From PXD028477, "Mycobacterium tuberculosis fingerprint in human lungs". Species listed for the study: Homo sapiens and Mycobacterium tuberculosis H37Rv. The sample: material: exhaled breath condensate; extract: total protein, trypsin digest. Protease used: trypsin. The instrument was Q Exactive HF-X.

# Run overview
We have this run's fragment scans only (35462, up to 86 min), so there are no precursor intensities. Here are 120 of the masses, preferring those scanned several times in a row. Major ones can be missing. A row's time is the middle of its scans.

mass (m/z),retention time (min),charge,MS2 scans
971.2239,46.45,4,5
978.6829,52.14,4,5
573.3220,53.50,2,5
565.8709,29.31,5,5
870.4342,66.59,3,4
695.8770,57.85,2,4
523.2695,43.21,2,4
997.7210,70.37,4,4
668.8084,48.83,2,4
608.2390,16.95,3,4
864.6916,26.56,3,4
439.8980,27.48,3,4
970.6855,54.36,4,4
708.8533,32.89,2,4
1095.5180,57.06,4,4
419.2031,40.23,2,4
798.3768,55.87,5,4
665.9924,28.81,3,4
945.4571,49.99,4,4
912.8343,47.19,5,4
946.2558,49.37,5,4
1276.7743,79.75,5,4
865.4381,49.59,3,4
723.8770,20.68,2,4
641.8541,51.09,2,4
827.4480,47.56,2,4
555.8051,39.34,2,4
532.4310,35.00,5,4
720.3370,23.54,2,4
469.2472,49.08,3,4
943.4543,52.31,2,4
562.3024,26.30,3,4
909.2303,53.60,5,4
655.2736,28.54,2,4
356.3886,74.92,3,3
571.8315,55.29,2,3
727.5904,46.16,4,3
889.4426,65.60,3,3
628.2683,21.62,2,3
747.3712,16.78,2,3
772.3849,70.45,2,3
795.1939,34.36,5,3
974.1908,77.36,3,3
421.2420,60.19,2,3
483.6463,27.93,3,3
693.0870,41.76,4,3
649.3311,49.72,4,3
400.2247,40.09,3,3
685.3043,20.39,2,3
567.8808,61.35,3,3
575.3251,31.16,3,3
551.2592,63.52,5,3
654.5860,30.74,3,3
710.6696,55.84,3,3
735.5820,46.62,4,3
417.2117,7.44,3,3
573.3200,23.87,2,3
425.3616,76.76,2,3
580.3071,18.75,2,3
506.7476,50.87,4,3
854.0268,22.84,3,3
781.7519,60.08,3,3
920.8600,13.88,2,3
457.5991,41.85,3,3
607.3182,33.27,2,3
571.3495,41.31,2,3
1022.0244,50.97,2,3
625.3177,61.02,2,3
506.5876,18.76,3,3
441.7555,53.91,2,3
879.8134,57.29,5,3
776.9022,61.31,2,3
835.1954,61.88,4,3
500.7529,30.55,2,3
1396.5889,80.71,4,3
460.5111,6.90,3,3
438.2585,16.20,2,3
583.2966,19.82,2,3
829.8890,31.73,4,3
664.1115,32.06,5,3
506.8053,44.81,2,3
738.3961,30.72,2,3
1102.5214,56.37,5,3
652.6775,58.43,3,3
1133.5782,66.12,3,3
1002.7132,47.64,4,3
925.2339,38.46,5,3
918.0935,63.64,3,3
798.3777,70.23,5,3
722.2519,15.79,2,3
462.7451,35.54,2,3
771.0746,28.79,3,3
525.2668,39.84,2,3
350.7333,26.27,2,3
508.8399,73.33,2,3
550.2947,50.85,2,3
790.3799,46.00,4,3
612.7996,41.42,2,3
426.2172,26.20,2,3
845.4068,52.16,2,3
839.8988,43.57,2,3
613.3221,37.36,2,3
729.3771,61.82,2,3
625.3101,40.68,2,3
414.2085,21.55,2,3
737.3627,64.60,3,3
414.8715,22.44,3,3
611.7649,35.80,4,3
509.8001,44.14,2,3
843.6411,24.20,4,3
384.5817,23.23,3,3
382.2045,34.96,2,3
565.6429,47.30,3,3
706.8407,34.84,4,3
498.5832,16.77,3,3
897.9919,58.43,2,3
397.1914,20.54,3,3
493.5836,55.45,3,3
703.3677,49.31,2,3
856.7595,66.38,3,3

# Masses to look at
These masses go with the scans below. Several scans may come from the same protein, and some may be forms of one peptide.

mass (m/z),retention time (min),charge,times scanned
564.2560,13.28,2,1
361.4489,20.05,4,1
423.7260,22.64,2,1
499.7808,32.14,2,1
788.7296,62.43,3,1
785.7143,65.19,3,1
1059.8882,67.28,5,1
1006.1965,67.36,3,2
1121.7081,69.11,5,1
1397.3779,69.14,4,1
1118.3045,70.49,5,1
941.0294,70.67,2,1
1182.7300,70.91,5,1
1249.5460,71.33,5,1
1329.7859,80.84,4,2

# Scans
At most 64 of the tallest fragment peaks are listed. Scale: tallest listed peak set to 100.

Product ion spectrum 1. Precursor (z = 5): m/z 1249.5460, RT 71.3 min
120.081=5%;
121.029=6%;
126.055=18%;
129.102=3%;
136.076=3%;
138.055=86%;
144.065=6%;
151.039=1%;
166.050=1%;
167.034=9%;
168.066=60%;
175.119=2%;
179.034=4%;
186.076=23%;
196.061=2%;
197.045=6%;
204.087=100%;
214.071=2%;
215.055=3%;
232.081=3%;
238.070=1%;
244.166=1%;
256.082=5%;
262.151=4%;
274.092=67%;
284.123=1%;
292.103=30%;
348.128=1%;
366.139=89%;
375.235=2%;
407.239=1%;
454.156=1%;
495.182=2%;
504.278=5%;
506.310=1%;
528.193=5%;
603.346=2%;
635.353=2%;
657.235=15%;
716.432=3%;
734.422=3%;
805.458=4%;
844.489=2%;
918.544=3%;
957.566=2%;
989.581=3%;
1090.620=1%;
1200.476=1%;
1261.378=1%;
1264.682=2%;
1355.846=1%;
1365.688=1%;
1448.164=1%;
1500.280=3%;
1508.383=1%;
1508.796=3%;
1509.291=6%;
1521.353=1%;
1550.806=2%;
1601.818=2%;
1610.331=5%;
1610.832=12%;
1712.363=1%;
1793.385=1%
Annotated peaks: y1 175.12, y2 262.15, y3 375.24, y4 504.28, y5 603.35, y6 716.43, y7 844.49, y8 957.57, y11 1264.68, b4 407.24, b5 506.31, b6 635.35, b7 734.42, b8 805.46, b9 918.54, b10 989.58, b11 1090.62, oxonium HexNAc fragment 138.06, oxonium HexNAc fragment 144.07, oxonium HexNAc-2H2O 168.07, oxonium HexNAc-H2O 186.08, oxonium HexNAc 204.09, oxonium NeuAc-H2O 274.09, oxonium NeuAc 292.10, oxonium HexHexNAc 366.14, oxonium Hex2HexNAc 528.19, oxonium HexHexNAcNeuAc 657.24, Y0^2 1508.80, Y1^2 1610.33, imm. F 120.08, imm. Y 136.08, Y0^2 isotope 1509.29, Y1^2 isotope 1610.83
Putative peptide: VVHAVEVALATFNAESN(+3226.13)GSYLQLVEISR at M+1
Conf.: strong, 90%

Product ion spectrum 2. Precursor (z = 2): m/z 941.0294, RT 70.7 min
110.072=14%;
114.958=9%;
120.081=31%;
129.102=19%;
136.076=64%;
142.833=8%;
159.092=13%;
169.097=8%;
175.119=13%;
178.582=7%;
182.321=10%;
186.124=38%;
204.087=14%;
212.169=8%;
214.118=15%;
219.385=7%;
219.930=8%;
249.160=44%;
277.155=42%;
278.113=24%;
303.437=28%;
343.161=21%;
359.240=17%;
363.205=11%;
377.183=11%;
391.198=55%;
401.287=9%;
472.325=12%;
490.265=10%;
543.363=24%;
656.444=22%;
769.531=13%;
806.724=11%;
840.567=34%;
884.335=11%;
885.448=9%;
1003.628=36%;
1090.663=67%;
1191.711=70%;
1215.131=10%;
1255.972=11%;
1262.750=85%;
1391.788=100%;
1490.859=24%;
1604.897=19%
Annotated peaks: y1 175.12, y3 359.24, y4 472.33, y5 543.36, y6 656.44, y7 769.53, y8 840.57, y9 1003.63, y10 1090.66, y11 1191.71, y12 1262.75, y13 1391.79, y14 1490.86, y15 1604.90, b2 277.16, b3 391.20, b4 490.27, a2 249.16, a3 363.21, internal-NV-CO 186.12, internal-NV 214.12, internal-YN 278.11, internal-NVE 343.16, internal-YNV 377.18, imm. Y 136.08
Putative peptide: LYNVEATSYALLALLAR
Conf.: very strong, 99%

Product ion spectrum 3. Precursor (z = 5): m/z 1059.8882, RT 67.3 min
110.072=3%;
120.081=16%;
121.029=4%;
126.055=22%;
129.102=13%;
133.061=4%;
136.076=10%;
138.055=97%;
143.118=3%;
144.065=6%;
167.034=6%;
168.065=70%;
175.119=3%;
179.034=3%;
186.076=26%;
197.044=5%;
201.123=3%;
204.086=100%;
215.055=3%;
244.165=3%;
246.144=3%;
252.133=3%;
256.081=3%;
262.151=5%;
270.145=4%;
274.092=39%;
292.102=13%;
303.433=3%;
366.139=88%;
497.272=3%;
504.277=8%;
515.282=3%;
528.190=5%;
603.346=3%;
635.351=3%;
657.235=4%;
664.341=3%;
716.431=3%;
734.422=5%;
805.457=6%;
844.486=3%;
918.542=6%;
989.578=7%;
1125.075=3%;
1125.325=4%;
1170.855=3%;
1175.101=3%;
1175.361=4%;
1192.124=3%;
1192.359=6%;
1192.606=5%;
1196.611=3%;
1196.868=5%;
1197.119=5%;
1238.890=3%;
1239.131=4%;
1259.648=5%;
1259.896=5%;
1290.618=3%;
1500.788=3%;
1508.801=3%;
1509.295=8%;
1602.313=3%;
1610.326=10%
Annotated peaks: y1 175.12, y2 262.15, y4 504.28, y5 603.35, y6 716.43, y7 844.49, b6 635.35, b7 734.42, b8 805.46, b9 918.54, b10 989.58, oxonium HexNAc fragment 138.06, oxonium HexNAc fragment 144.07, oxonium HexNAc-2H2O 168.07, oxonium HexNAc-H2O 186.08, oxonium HexNAc 204.09, oxonium NeuAc-H2O 274.09, oxonium NeuAc 292.10, oxonium HexHexNAc 366.14, oxonium Hex2HexNAc 528.19, oxonium HexHexNAcNeuAc 657.24, Y0^2 1508.80, Y1^2 1610.33, internal-IS 201.12, imm. H 110.07, imm. F 120.08, imm. Y 136.08, Y0^2 isotope 1509.30
Putative peptide: VVHAVEVALATFNAESN(+2278.81)GSYLQLVEISR
Conf.: strong, 90%

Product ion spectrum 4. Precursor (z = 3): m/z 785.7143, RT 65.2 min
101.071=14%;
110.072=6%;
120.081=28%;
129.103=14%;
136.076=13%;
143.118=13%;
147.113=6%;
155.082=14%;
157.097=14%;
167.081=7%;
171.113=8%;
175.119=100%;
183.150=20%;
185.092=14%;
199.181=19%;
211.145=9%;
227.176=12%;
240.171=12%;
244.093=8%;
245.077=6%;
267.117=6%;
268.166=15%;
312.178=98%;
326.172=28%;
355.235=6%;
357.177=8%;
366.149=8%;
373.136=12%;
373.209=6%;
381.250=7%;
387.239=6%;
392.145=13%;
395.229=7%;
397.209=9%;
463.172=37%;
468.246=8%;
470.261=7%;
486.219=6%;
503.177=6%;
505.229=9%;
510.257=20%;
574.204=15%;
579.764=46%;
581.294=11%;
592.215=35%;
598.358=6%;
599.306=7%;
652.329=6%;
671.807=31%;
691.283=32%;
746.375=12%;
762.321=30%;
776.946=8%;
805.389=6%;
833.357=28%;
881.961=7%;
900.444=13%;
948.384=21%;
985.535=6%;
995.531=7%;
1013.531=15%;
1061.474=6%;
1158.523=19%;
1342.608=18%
Annotated peaks: y1 175.12, y2 312.18, y3 463.17, y4 592.22, y5 691.28, y6 762.32, y7 833.36, y8 948.38, y9 1061.47, y10 1158.52, y10^2 579.76, y12 1342.61, y12^2 671.81, y15^2 805.39, b2 227.18, b3 355.24, b4 470.26, b5 599.31, b6 746.38, b8 900.44, b9 1013.53, y4-H2O 574.20, b5-H2O 581.29, a2 199.18, a9 985.54, internal-GI-CO 143.12, internal-PG 155.08, internal-PS-CO 157.10, internal-PS-H2O 167.08, internal-GI 171.11, internal-IP-CO 183.15, internal-PS 185.09, internal-IP 211.15, internal-QD 244.09, internal-DE 245.08, internal-PGI 268.17, internal-PLD 326.17, internal-LQD 357.18, internal-QDE 373.14, internal-DEF 392.15, internal-IPSP 395.23, internal-PLDA 397.21, internal-PLDAA 468.25, internal-LQDE 486.22, internal-PSPLD 510.26, imm. Q 101.07, imm. H 110.07, imm. F 120.08
Putative peptide: LLQDEFPGIPSPLDAAVEC(+47.98)HR
Conf.: strong, 90%
Source protein: Hemopexin (HPX, P02790)

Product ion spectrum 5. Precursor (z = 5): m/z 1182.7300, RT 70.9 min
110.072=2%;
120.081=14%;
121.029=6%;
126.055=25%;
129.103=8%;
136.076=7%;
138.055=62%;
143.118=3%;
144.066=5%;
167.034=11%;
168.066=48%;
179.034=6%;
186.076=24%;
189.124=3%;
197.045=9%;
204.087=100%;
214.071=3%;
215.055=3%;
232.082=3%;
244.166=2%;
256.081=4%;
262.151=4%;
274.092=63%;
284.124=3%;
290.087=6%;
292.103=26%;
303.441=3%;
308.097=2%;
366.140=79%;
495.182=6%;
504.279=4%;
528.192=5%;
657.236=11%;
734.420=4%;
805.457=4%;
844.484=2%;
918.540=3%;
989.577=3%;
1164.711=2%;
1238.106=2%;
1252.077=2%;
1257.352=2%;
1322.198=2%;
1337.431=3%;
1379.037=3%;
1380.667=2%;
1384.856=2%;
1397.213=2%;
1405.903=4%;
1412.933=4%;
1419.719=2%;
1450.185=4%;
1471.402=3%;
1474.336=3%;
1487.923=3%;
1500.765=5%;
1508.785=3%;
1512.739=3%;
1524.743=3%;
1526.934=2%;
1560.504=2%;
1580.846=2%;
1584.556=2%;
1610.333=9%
Annotated peaks: y2 262.15, y4 504.28, y7 844.48, b7 734.42, b8 805.46, b9 918.54, b10 989.58, oxonium HexNAc fragment 138.06, oxonium HexNAc fragment 144.07, oxonium HexNAc-2H2O 168.07, oxonium HexNAc-H2O 186.08, oxonium HexNAc 204.09, oxonium NeuGc-H2O 290.09, oxonium NeuGc 308.10, oxonium HexHexNAc 366.14, oxonium Hex2HexNAc 528.19, Y0^2 1508.79, Y1^2 1610.33, imm. H 110.07, imm. F 120.08, imm. Y 136.08
Putative peptide: VVHAVEVALATFNAESNGSYLQLVEISR, glycosylated (about 2893 Da of glycan, composition uncertain)
Conf.: strong, 90%

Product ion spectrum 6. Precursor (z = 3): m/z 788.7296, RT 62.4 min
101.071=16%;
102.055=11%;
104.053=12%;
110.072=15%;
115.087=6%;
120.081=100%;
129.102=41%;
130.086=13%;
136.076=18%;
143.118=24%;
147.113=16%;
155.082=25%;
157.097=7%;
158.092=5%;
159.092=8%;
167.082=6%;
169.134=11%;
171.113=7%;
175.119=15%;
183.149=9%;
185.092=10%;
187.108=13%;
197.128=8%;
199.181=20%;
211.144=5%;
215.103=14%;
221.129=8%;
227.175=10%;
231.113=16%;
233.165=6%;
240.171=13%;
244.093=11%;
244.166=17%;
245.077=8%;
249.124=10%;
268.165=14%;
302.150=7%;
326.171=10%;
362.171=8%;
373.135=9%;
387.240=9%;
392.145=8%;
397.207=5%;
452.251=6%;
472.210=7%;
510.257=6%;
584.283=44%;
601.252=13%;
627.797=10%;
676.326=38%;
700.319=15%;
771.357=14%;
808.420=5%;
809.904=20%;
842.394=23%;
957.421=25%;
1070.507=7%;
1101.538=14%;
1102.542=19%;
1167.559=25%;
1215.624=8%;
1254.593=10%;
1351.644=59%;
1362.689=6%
Compared with scan 4, this peptide measures about 9.05 Da heavier. Recurring here: that scan's b2 and y1. Moved by the same mass: scan 4's y3 to 472.21, y4 to 601.25, y5 to 700.32, y6 to 771.36, y7 to 842.39.
Annotated peaks: y1 175.12, y3 472.21, y4 601.25, y5 700.32, y6 771.36, y7 842.39, y8 957.42, y9 1070.51, y10 1167.56, y10^2 584.28, y11 1254.59, y11^2 627.80, y12 1351.64, y12^2 676.33, y15^2 809.90, b2 227.18, y1-NH3 158.09, b4-H2O 452.25, a2 199.18, internal-GI-CO 143.12, internal-PG 155.08, internal-PS-CO 157.10, internal-PS-H2O 167.08, internal-GI 171.11, internal-IP-CO 183.15, internal-PS 185.09, internal-IP 211.14, internal-QD 244.09, internal-DE 245.08, internal-PGI 268.17, internal-FPG 302.15, internal-PLD 326.17, internal-QDE 373.14, internal-DEF 392.15, internal-PLDA 397.21, internal-PSPLD 510.26, imm. Q 101.07, imm. E 102.06, imm. H 110.07, imm. F 120.08
Putative peptide: LLQDEFPGIPSPLDAAVEC(+57.02)HR
Conf.: very strong, 99%
Source protein: Hemopexin (HPX, P02790)

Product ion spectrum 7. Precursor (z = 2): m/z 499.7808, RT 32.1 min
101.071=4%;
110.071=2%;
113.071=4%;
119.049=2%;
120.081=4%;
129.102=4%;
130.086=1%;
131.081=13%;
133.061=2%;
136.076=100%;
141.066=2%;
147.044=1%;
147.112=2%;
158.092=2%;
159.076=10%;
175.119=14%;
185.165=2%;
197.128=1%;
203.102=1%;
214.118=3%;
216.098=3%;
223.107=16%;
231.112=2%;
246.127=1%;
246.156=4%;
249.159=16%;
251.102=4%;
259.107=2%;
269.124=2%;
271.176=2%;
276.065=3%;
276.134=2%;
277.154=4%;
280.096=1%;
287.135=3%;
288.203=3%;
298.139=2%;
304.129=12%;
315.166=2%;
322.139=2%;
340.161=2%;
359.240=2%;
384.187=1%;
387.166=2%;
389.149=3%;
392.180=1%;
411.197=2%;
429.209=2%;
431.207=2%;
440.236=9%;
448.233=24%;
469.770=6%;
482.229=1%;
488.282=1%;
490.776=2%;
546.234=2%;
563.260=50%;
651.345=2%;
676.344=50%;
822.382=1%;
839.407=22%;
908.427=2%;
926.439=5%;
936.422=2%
Annotated peaks: no assignments
Putative peptide: not identified

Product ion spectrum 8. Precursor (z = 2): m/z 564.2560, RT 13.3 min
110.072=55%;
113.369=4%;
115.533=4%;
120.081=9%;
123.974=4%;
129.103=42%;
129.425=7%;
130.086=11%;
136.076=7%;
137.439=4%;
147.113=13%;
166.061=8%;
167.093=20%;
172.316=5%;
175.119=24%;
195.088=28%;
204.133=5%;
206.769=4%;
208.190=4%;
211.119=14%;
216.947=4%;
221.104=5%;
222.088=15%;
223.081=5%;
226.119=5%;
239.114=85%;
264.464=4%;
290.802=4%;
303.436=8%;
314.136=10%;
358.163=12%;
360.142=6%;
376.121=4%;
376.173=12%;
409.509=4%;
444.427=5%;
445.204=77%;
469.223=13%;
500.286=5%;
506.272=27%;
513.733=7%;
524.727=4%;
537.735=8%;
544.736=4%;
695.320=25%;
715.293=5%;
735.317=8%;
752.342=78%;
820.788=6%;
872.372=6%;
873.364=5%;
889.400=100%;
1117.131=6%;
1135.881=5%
Annotated peaks: y1 175.12, y3 469.22, y5 695.32, y6 752.34, y7 889.40, y7^2 445.20, y8^2 513.73, b2 239.11, b3 376.17, y6-NH3 735.32, y7-NH3 872.37, b2-H2O 221.10, b3-H2O 358.16, a2 211.12, internal-HG-CO 167.09, internal-HG 195.09, imm. H 110.07, imm. Y 136.08
Putative peptide: THHGPEYMR
Conf.: very strong, 99%
Source protein: Hemopexin (HPX, P02790)

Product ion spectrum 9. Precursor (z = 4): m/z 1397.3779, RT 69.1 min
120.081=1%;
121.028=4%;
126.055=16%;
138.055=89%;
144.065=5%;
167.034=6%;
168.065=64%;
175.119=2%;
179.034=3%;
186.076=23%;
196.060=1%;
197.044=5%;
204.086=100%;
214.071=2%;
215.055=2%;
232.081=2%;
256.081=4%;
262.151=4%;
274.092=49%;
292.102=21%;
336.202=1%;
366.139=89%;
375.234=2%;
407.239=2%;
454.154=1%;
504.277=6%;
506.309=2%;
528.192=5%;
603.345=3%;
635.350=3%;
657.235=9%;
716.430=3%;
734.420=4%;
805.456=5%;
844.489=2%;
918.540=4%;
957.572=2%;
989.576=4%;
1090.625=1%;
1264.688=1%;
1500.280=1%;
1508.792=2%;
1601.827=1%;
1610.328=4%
Annotated peaks: y1 175.12, y2 262.15, y3 375.23, y4 504.28, y5 603.35, y6 716.43, y7 844.49, y8 957.57, y11 1264.69, b3 336.20, b4 407.24, b5 506.31, b6 635.35, b7 734.42, b8 805.46, b9 918.54, b10 989.58, b11 1090.63, oxonium HexNAc fragment 138.06, oxonium HexNAc fragment 144.07, oxonium HexNAc-2H2O 168.07, oxonium HexNAc-H2O 186.08, oxonium HexNAc 204.09, oxonium NeuAc-H2O 274.09, oxonium NeuAc 292.10, oxonium HexHexNAc 366.14, oxonium Hex2HexNAc 528.19, oxonium HexHexNAcNeuAc 657.24, Y0^2 1508.79, Y1^2 1610.33, imm. F 120.08
Putative peptide: VVHAVEVALATFNAESN(+2569.90)GSYLQLVEISR
Conf.: strong, 90%

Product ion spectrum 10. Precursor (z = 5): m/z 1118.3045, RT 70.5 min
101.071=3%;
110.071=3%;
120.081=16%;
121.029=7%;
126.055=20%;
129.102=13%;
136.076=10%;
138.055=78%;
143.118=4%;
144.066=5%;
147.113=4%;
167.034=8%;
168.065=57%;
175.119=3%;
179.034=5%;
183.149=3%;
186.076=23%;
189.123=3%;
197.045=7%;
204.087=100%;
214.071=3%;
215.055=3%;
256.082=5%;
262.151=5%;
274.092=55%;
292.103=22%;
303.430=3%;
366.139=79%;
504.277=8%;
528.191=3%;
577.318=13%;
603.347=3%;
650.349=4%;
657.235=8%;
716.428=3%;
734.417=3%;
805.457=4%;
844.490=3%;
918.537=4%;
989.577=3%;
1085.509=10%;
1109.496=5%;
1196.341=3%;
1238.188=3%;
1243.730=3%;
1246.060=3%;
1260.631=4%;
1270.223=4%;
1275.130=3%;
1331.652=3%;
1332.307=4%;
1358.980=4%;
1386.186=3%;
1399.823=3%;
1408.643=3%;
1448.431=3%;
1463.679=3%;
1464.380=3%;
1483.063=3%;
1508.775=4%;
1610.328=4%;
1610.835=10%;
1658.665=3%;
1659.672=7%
Annotated peaks: no assignments
Putative peptide: no peptide assigned

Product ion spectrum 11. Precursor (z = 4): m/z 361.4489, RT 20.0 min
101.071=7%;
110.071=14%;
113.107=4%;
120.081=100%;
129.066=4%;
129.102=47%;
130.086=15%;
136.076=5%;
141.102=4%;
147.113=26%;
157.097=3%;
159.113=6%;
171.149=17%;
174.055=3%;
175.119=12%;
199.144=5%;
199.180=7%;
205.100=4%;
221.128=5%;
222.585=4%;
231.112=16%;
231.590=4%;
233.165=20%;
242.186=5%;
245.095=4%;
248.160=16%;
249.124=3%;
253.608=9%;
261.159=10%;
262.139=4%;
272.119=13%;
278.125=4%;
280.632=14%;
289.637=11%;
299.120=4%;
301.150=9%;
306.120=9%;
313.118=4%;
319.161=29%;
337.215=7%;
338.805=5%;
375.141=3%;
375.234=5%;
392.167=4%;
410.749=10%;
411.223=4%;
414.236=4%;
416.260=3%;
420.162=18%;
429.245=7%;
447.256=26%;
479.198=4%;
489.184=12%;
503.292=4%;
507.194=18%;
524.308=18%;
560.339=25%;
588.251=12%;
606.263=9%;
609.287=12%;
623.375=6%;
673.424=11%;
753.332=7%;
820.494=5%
Annotated peaks: y1 147.11, y2 262.14, y3 319.16, y4 447.26, y5 560.34, y6 673.42, y6^2 337.22, y7 820.49, y7^2 410.75, y1-H2O 129.10, y1-NH3 130.09, y3-H2O 301.15, y4-H2O 429.25, b3-NH3 306.12, b4-NH3 420.16, b5-NH3 507.19, b5-H2O^2 253.61, b6-NH3 606.26, b7-NH3 753.33, a1 101.07, internal-FL-CO 233.17, internal-IK 242.19, internal-FL 261.16, internal-IKGD 414.24, imm. H 110.07, imm. F 120.08
Putative peptide: QGHNSVFLIKGDK
Conf.: very strong, 99%
Source protein: Hemopexin (HPX, P02790)

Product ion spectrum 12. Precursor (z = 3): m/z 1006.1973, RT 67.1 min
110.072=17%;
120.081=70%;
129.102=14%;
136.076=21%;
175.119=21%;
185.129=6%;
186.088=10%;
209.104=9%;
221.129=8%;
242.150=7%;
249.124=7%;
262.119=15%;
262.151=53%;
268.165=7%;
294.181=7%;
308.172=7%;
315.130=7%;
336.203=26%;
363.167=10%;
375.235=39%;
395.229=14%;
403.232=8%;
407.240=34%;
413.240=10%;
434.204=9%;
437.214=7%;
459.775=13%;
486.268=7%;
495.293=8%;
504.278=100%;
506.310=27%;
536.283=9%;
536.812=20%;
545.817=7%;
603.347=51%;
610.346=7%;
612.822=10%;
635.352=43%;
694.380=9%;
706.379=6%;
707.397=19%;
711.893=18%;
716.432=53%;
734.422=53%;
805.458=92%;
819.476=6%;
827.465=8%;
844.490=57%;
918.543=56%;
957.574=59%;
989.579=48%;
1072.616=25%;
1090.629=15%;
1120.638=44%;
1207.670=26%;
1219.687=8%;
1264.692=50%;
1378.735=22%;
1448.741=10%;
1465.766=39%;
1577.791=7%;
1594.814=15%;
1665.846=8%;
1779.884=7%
Annotated peaks: y1 175.12, y2 262.15, y3 375.24, y4 504.28, y5 603.35, y6 716.43, y7 844.49, y8 957.57, y9 1120.64, y10 1207.67, y11 1264.69, y12 1378.74, y13 1465.77, y14 1594.81, y15 1665.85, y16 1779.88, b3 336.20, b4 407.24, b5 506.31, b6 635.35, b7 734.42, b8 805.46, b8^2 403.23, b9 918.54, b9^2 459.78, b10 989.58, b10^2 495.29, b11 1090.63, b11^2 545.82, b14^2 711.89, y4-H2O 486.27, y7-NH3 827.47, y13-NH3 1448.74, y14-NH3 1577.79, b11-H2O 1072.62, b11-H2O^2 536.81, b12-H2O 1219.69, b12-H2O^2 610.35, internal-AL 185.13, internal-NA 186.09, internal-HA 209.10, internal-TF-CO 221.13, internal-LQ 242.15, internal-TF 249.12, internal-FN 262.12, internal-VHA 308.17, internal-NAE 315.13, internal-TFN 363.17, internal-EVAL 413.24, internal-ATFN 434.20, internal-HAVE 437.21, imm. H 110.07, imm. F 120.08, imm. Y 136.08
Putative peptide: VVHAVEVALATFNAESNGSYLQLVEISR
Conf.: very strong, 99%

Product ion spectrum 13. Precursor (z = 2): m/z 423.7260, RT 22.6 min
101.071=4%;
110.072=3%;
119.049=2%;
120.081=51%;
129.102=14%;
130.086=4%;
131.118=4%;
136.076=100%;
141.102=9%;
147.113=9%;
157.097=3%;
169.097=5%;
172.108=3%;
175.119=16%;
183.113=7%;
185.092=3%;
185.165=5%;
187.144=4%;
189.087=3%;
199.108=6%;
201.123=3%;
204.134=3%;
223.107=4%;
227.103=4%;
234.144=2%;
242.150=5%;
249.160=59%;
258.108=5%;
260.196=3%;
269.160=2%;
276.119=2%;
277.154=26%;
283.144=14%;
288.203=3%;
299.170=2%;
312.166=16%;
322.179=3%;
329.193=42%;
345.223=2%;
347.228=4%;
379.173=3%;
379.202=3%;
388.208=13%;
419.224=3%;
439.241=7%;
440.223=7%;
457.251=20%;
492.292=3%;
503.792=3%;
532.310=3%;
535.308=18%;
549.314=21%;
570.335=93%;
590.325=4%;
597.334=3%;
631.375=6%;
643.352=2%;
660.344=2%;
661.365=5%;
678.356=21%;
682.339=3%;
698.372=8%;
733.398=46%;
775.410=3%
Annotated peaks: y1 175.12, y3 345.22, y4 492.29, y5 549.31, y6 678.36, y7 775.41, y7^2 388.21, b2 169.10, y6-H2O 660.34, y7-H2O^2 379.20, a2 141.10, imm. F 120.08
Putative peptide: APEGFAVR
Conf.: very strong, 99%
Source protein: Complement C1r subcomponent-like protein (C1RL, Q9NZP8)

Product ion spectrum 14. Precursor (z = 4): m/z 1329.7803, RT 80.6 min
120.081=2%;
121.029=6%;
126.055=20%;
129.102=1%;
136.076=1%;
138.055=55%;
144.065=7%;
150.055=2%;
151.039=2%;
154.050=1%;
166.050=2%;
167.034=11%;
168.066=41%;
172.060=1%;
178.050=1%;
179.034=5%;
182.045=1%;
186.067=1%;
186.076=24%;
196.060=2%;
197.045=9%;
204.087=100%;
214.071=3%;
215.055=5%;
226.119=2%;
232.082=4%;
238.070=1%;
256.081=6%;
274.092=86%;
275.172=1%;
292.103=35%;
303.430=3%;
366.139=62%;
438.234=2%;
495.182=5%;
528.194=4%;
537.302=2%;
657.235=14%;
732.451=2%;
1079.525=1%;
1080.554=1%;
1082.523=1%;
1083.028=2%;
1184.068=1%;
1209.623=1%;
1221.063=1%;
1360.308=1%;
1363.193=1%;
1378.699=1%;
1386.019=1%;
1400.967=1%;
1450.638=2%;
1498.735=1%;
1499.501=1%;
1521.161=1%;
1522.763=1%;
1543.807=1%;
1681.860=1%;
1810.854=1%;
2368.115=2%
Annotated peaks: y3 275.17, y4 438.23, y5 537.30, y10 1080.55, y1-H2O 129.10, oxonium HexNAc fragment 138.06, oxonium HexNAc fragment 144.07, oxonium HexNAc-2H2O 168.07, oxonium HexNAc-H2O 186.08, oxonium HexNAc 204.09, oxonium NeuAc-H2O 274.09, oxonium NeuAc 292.10, oxonium HexHexNAc 366.14, oxonium Hex2HexNAc 528.19, oxonium HexHexNAcNeuAc 657.24, Y0^2 1082.52, Y1^2 1184.07, imm. F 120.08, imm. Y 136.08, Y0^2 isotope 1083.03
Putative peptide: SITFNETYQDISEVVYGAK carrying about 3152 Da of N-glycan of unsettled composition
Conf.: strong, 90%

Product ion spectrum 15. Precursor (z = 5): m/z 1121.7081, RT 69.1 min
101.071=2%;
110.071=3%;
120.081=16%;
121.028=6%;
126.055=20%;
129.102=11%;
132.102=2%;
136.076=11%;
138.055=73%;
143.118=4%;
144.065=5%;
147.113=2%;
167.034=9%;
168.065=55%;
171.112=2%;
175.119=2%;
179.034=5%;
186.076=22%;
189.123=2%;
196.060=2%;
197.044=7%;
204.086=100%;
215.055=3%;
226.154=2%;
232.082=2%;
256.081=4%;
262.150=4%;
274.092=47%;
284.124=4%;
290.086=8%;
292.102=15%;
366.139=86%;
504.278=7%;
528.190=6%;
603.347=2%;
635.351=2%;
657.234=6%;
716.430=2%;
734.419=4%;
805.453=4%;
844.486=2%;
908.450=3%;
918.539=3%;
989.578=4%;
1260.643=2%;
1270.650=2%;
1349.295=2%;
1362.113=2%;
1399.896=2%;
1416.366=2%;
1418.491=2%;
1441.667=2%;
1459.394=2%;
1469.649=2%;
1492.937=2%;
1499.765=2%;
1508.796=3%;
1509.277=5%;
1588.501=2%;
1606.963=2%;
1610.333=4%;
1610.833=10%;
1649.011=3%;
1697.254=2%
Annotated peaks: y1 175.12, y2 262.15, y4 504.28, y5 603.35, y6 716.43, y7 844.49, b6 635.35, b7 734.42, b8 805.45, b9 918.54, b10 989.58, oxonium HexNAc fragment 138.06, oxonium HexNAc fragment 144.07, oxonium HexNAc-2H2O 168.07, oxonium HexNAc-H2O 186.08, oxonium HexNAc 204.09, oxonium HexHexNAc 366.14, oxonium Hex2HexNAc 528.19, Y0^2 1508.80, Y1^2 1610.33, internal-AV-CO 143.12, internal-AV 171.11, imm. Q 101.07, imm. H 110.07, imm. F 120.08, imm. Y 136.08, Y1^2 isotope 1610.83
Putative peptide: VVHAVEVALATFNAESNGSYLQLVEISR with an N-glycan of about 2588 Da, composition not settled
Conf.: strong, 90%

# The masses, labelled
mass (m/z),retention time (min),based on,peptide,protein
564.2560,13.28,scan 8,THHGPEYMR,HPX
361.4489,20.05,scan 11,QGHNSVFLIKGDK,HPX
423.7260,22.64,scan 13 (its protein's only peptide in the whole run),APEGFAVR,C1RL (rests on one peptide)
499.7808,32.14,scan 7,no label,-
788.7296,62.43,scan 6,LLQDEFPGIPSPLDAAVEC(+57.02)HR,HPX
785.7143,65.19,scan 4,LLQDEFPGIPSPLDAAVEC(+47.98)HR,HPX
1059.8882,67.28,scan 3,VVHAVEVALATFNAESN(+2278.81)GSYLQLVEISR,-
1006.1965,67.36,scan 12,VVHAVEVALATFNAESNGSYLQLVEISR,-
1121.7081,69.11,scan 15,"VVHAVEVALATFNAESNGSYLQLVEISR, glycosylated (about 2588 Da of glycan, composition uncertain)",-
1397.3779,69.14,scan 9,VVHAVEVALATFNAESN(+2569.90)GSYLQLVEISR,-
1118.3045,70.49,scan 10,no label,-
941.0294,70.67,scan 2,LYNVEATSYALLALLAR,-
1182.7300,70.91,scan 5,"VVHAVEVALATFNAESNGSYLQLVEISR, glycosylated (about 2893 Da of glycan, composition uncertain)",-
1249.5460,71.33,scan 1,VVHAVEVALATFNAESN(+3226.13)GSYLQLVEISR at M+1,-
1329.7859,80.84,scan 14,"SITFNETYQDISEVVYGAK, glycosylated (about 3152 Da of glycan, composition uncertain)",-

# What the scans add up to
- Scans 4, 6, 8 and 11: 3 peptides of Hemopexin (HPX, P02790). These scans cover residues 103-115, 131-151 and 248-256 of its 462 residues.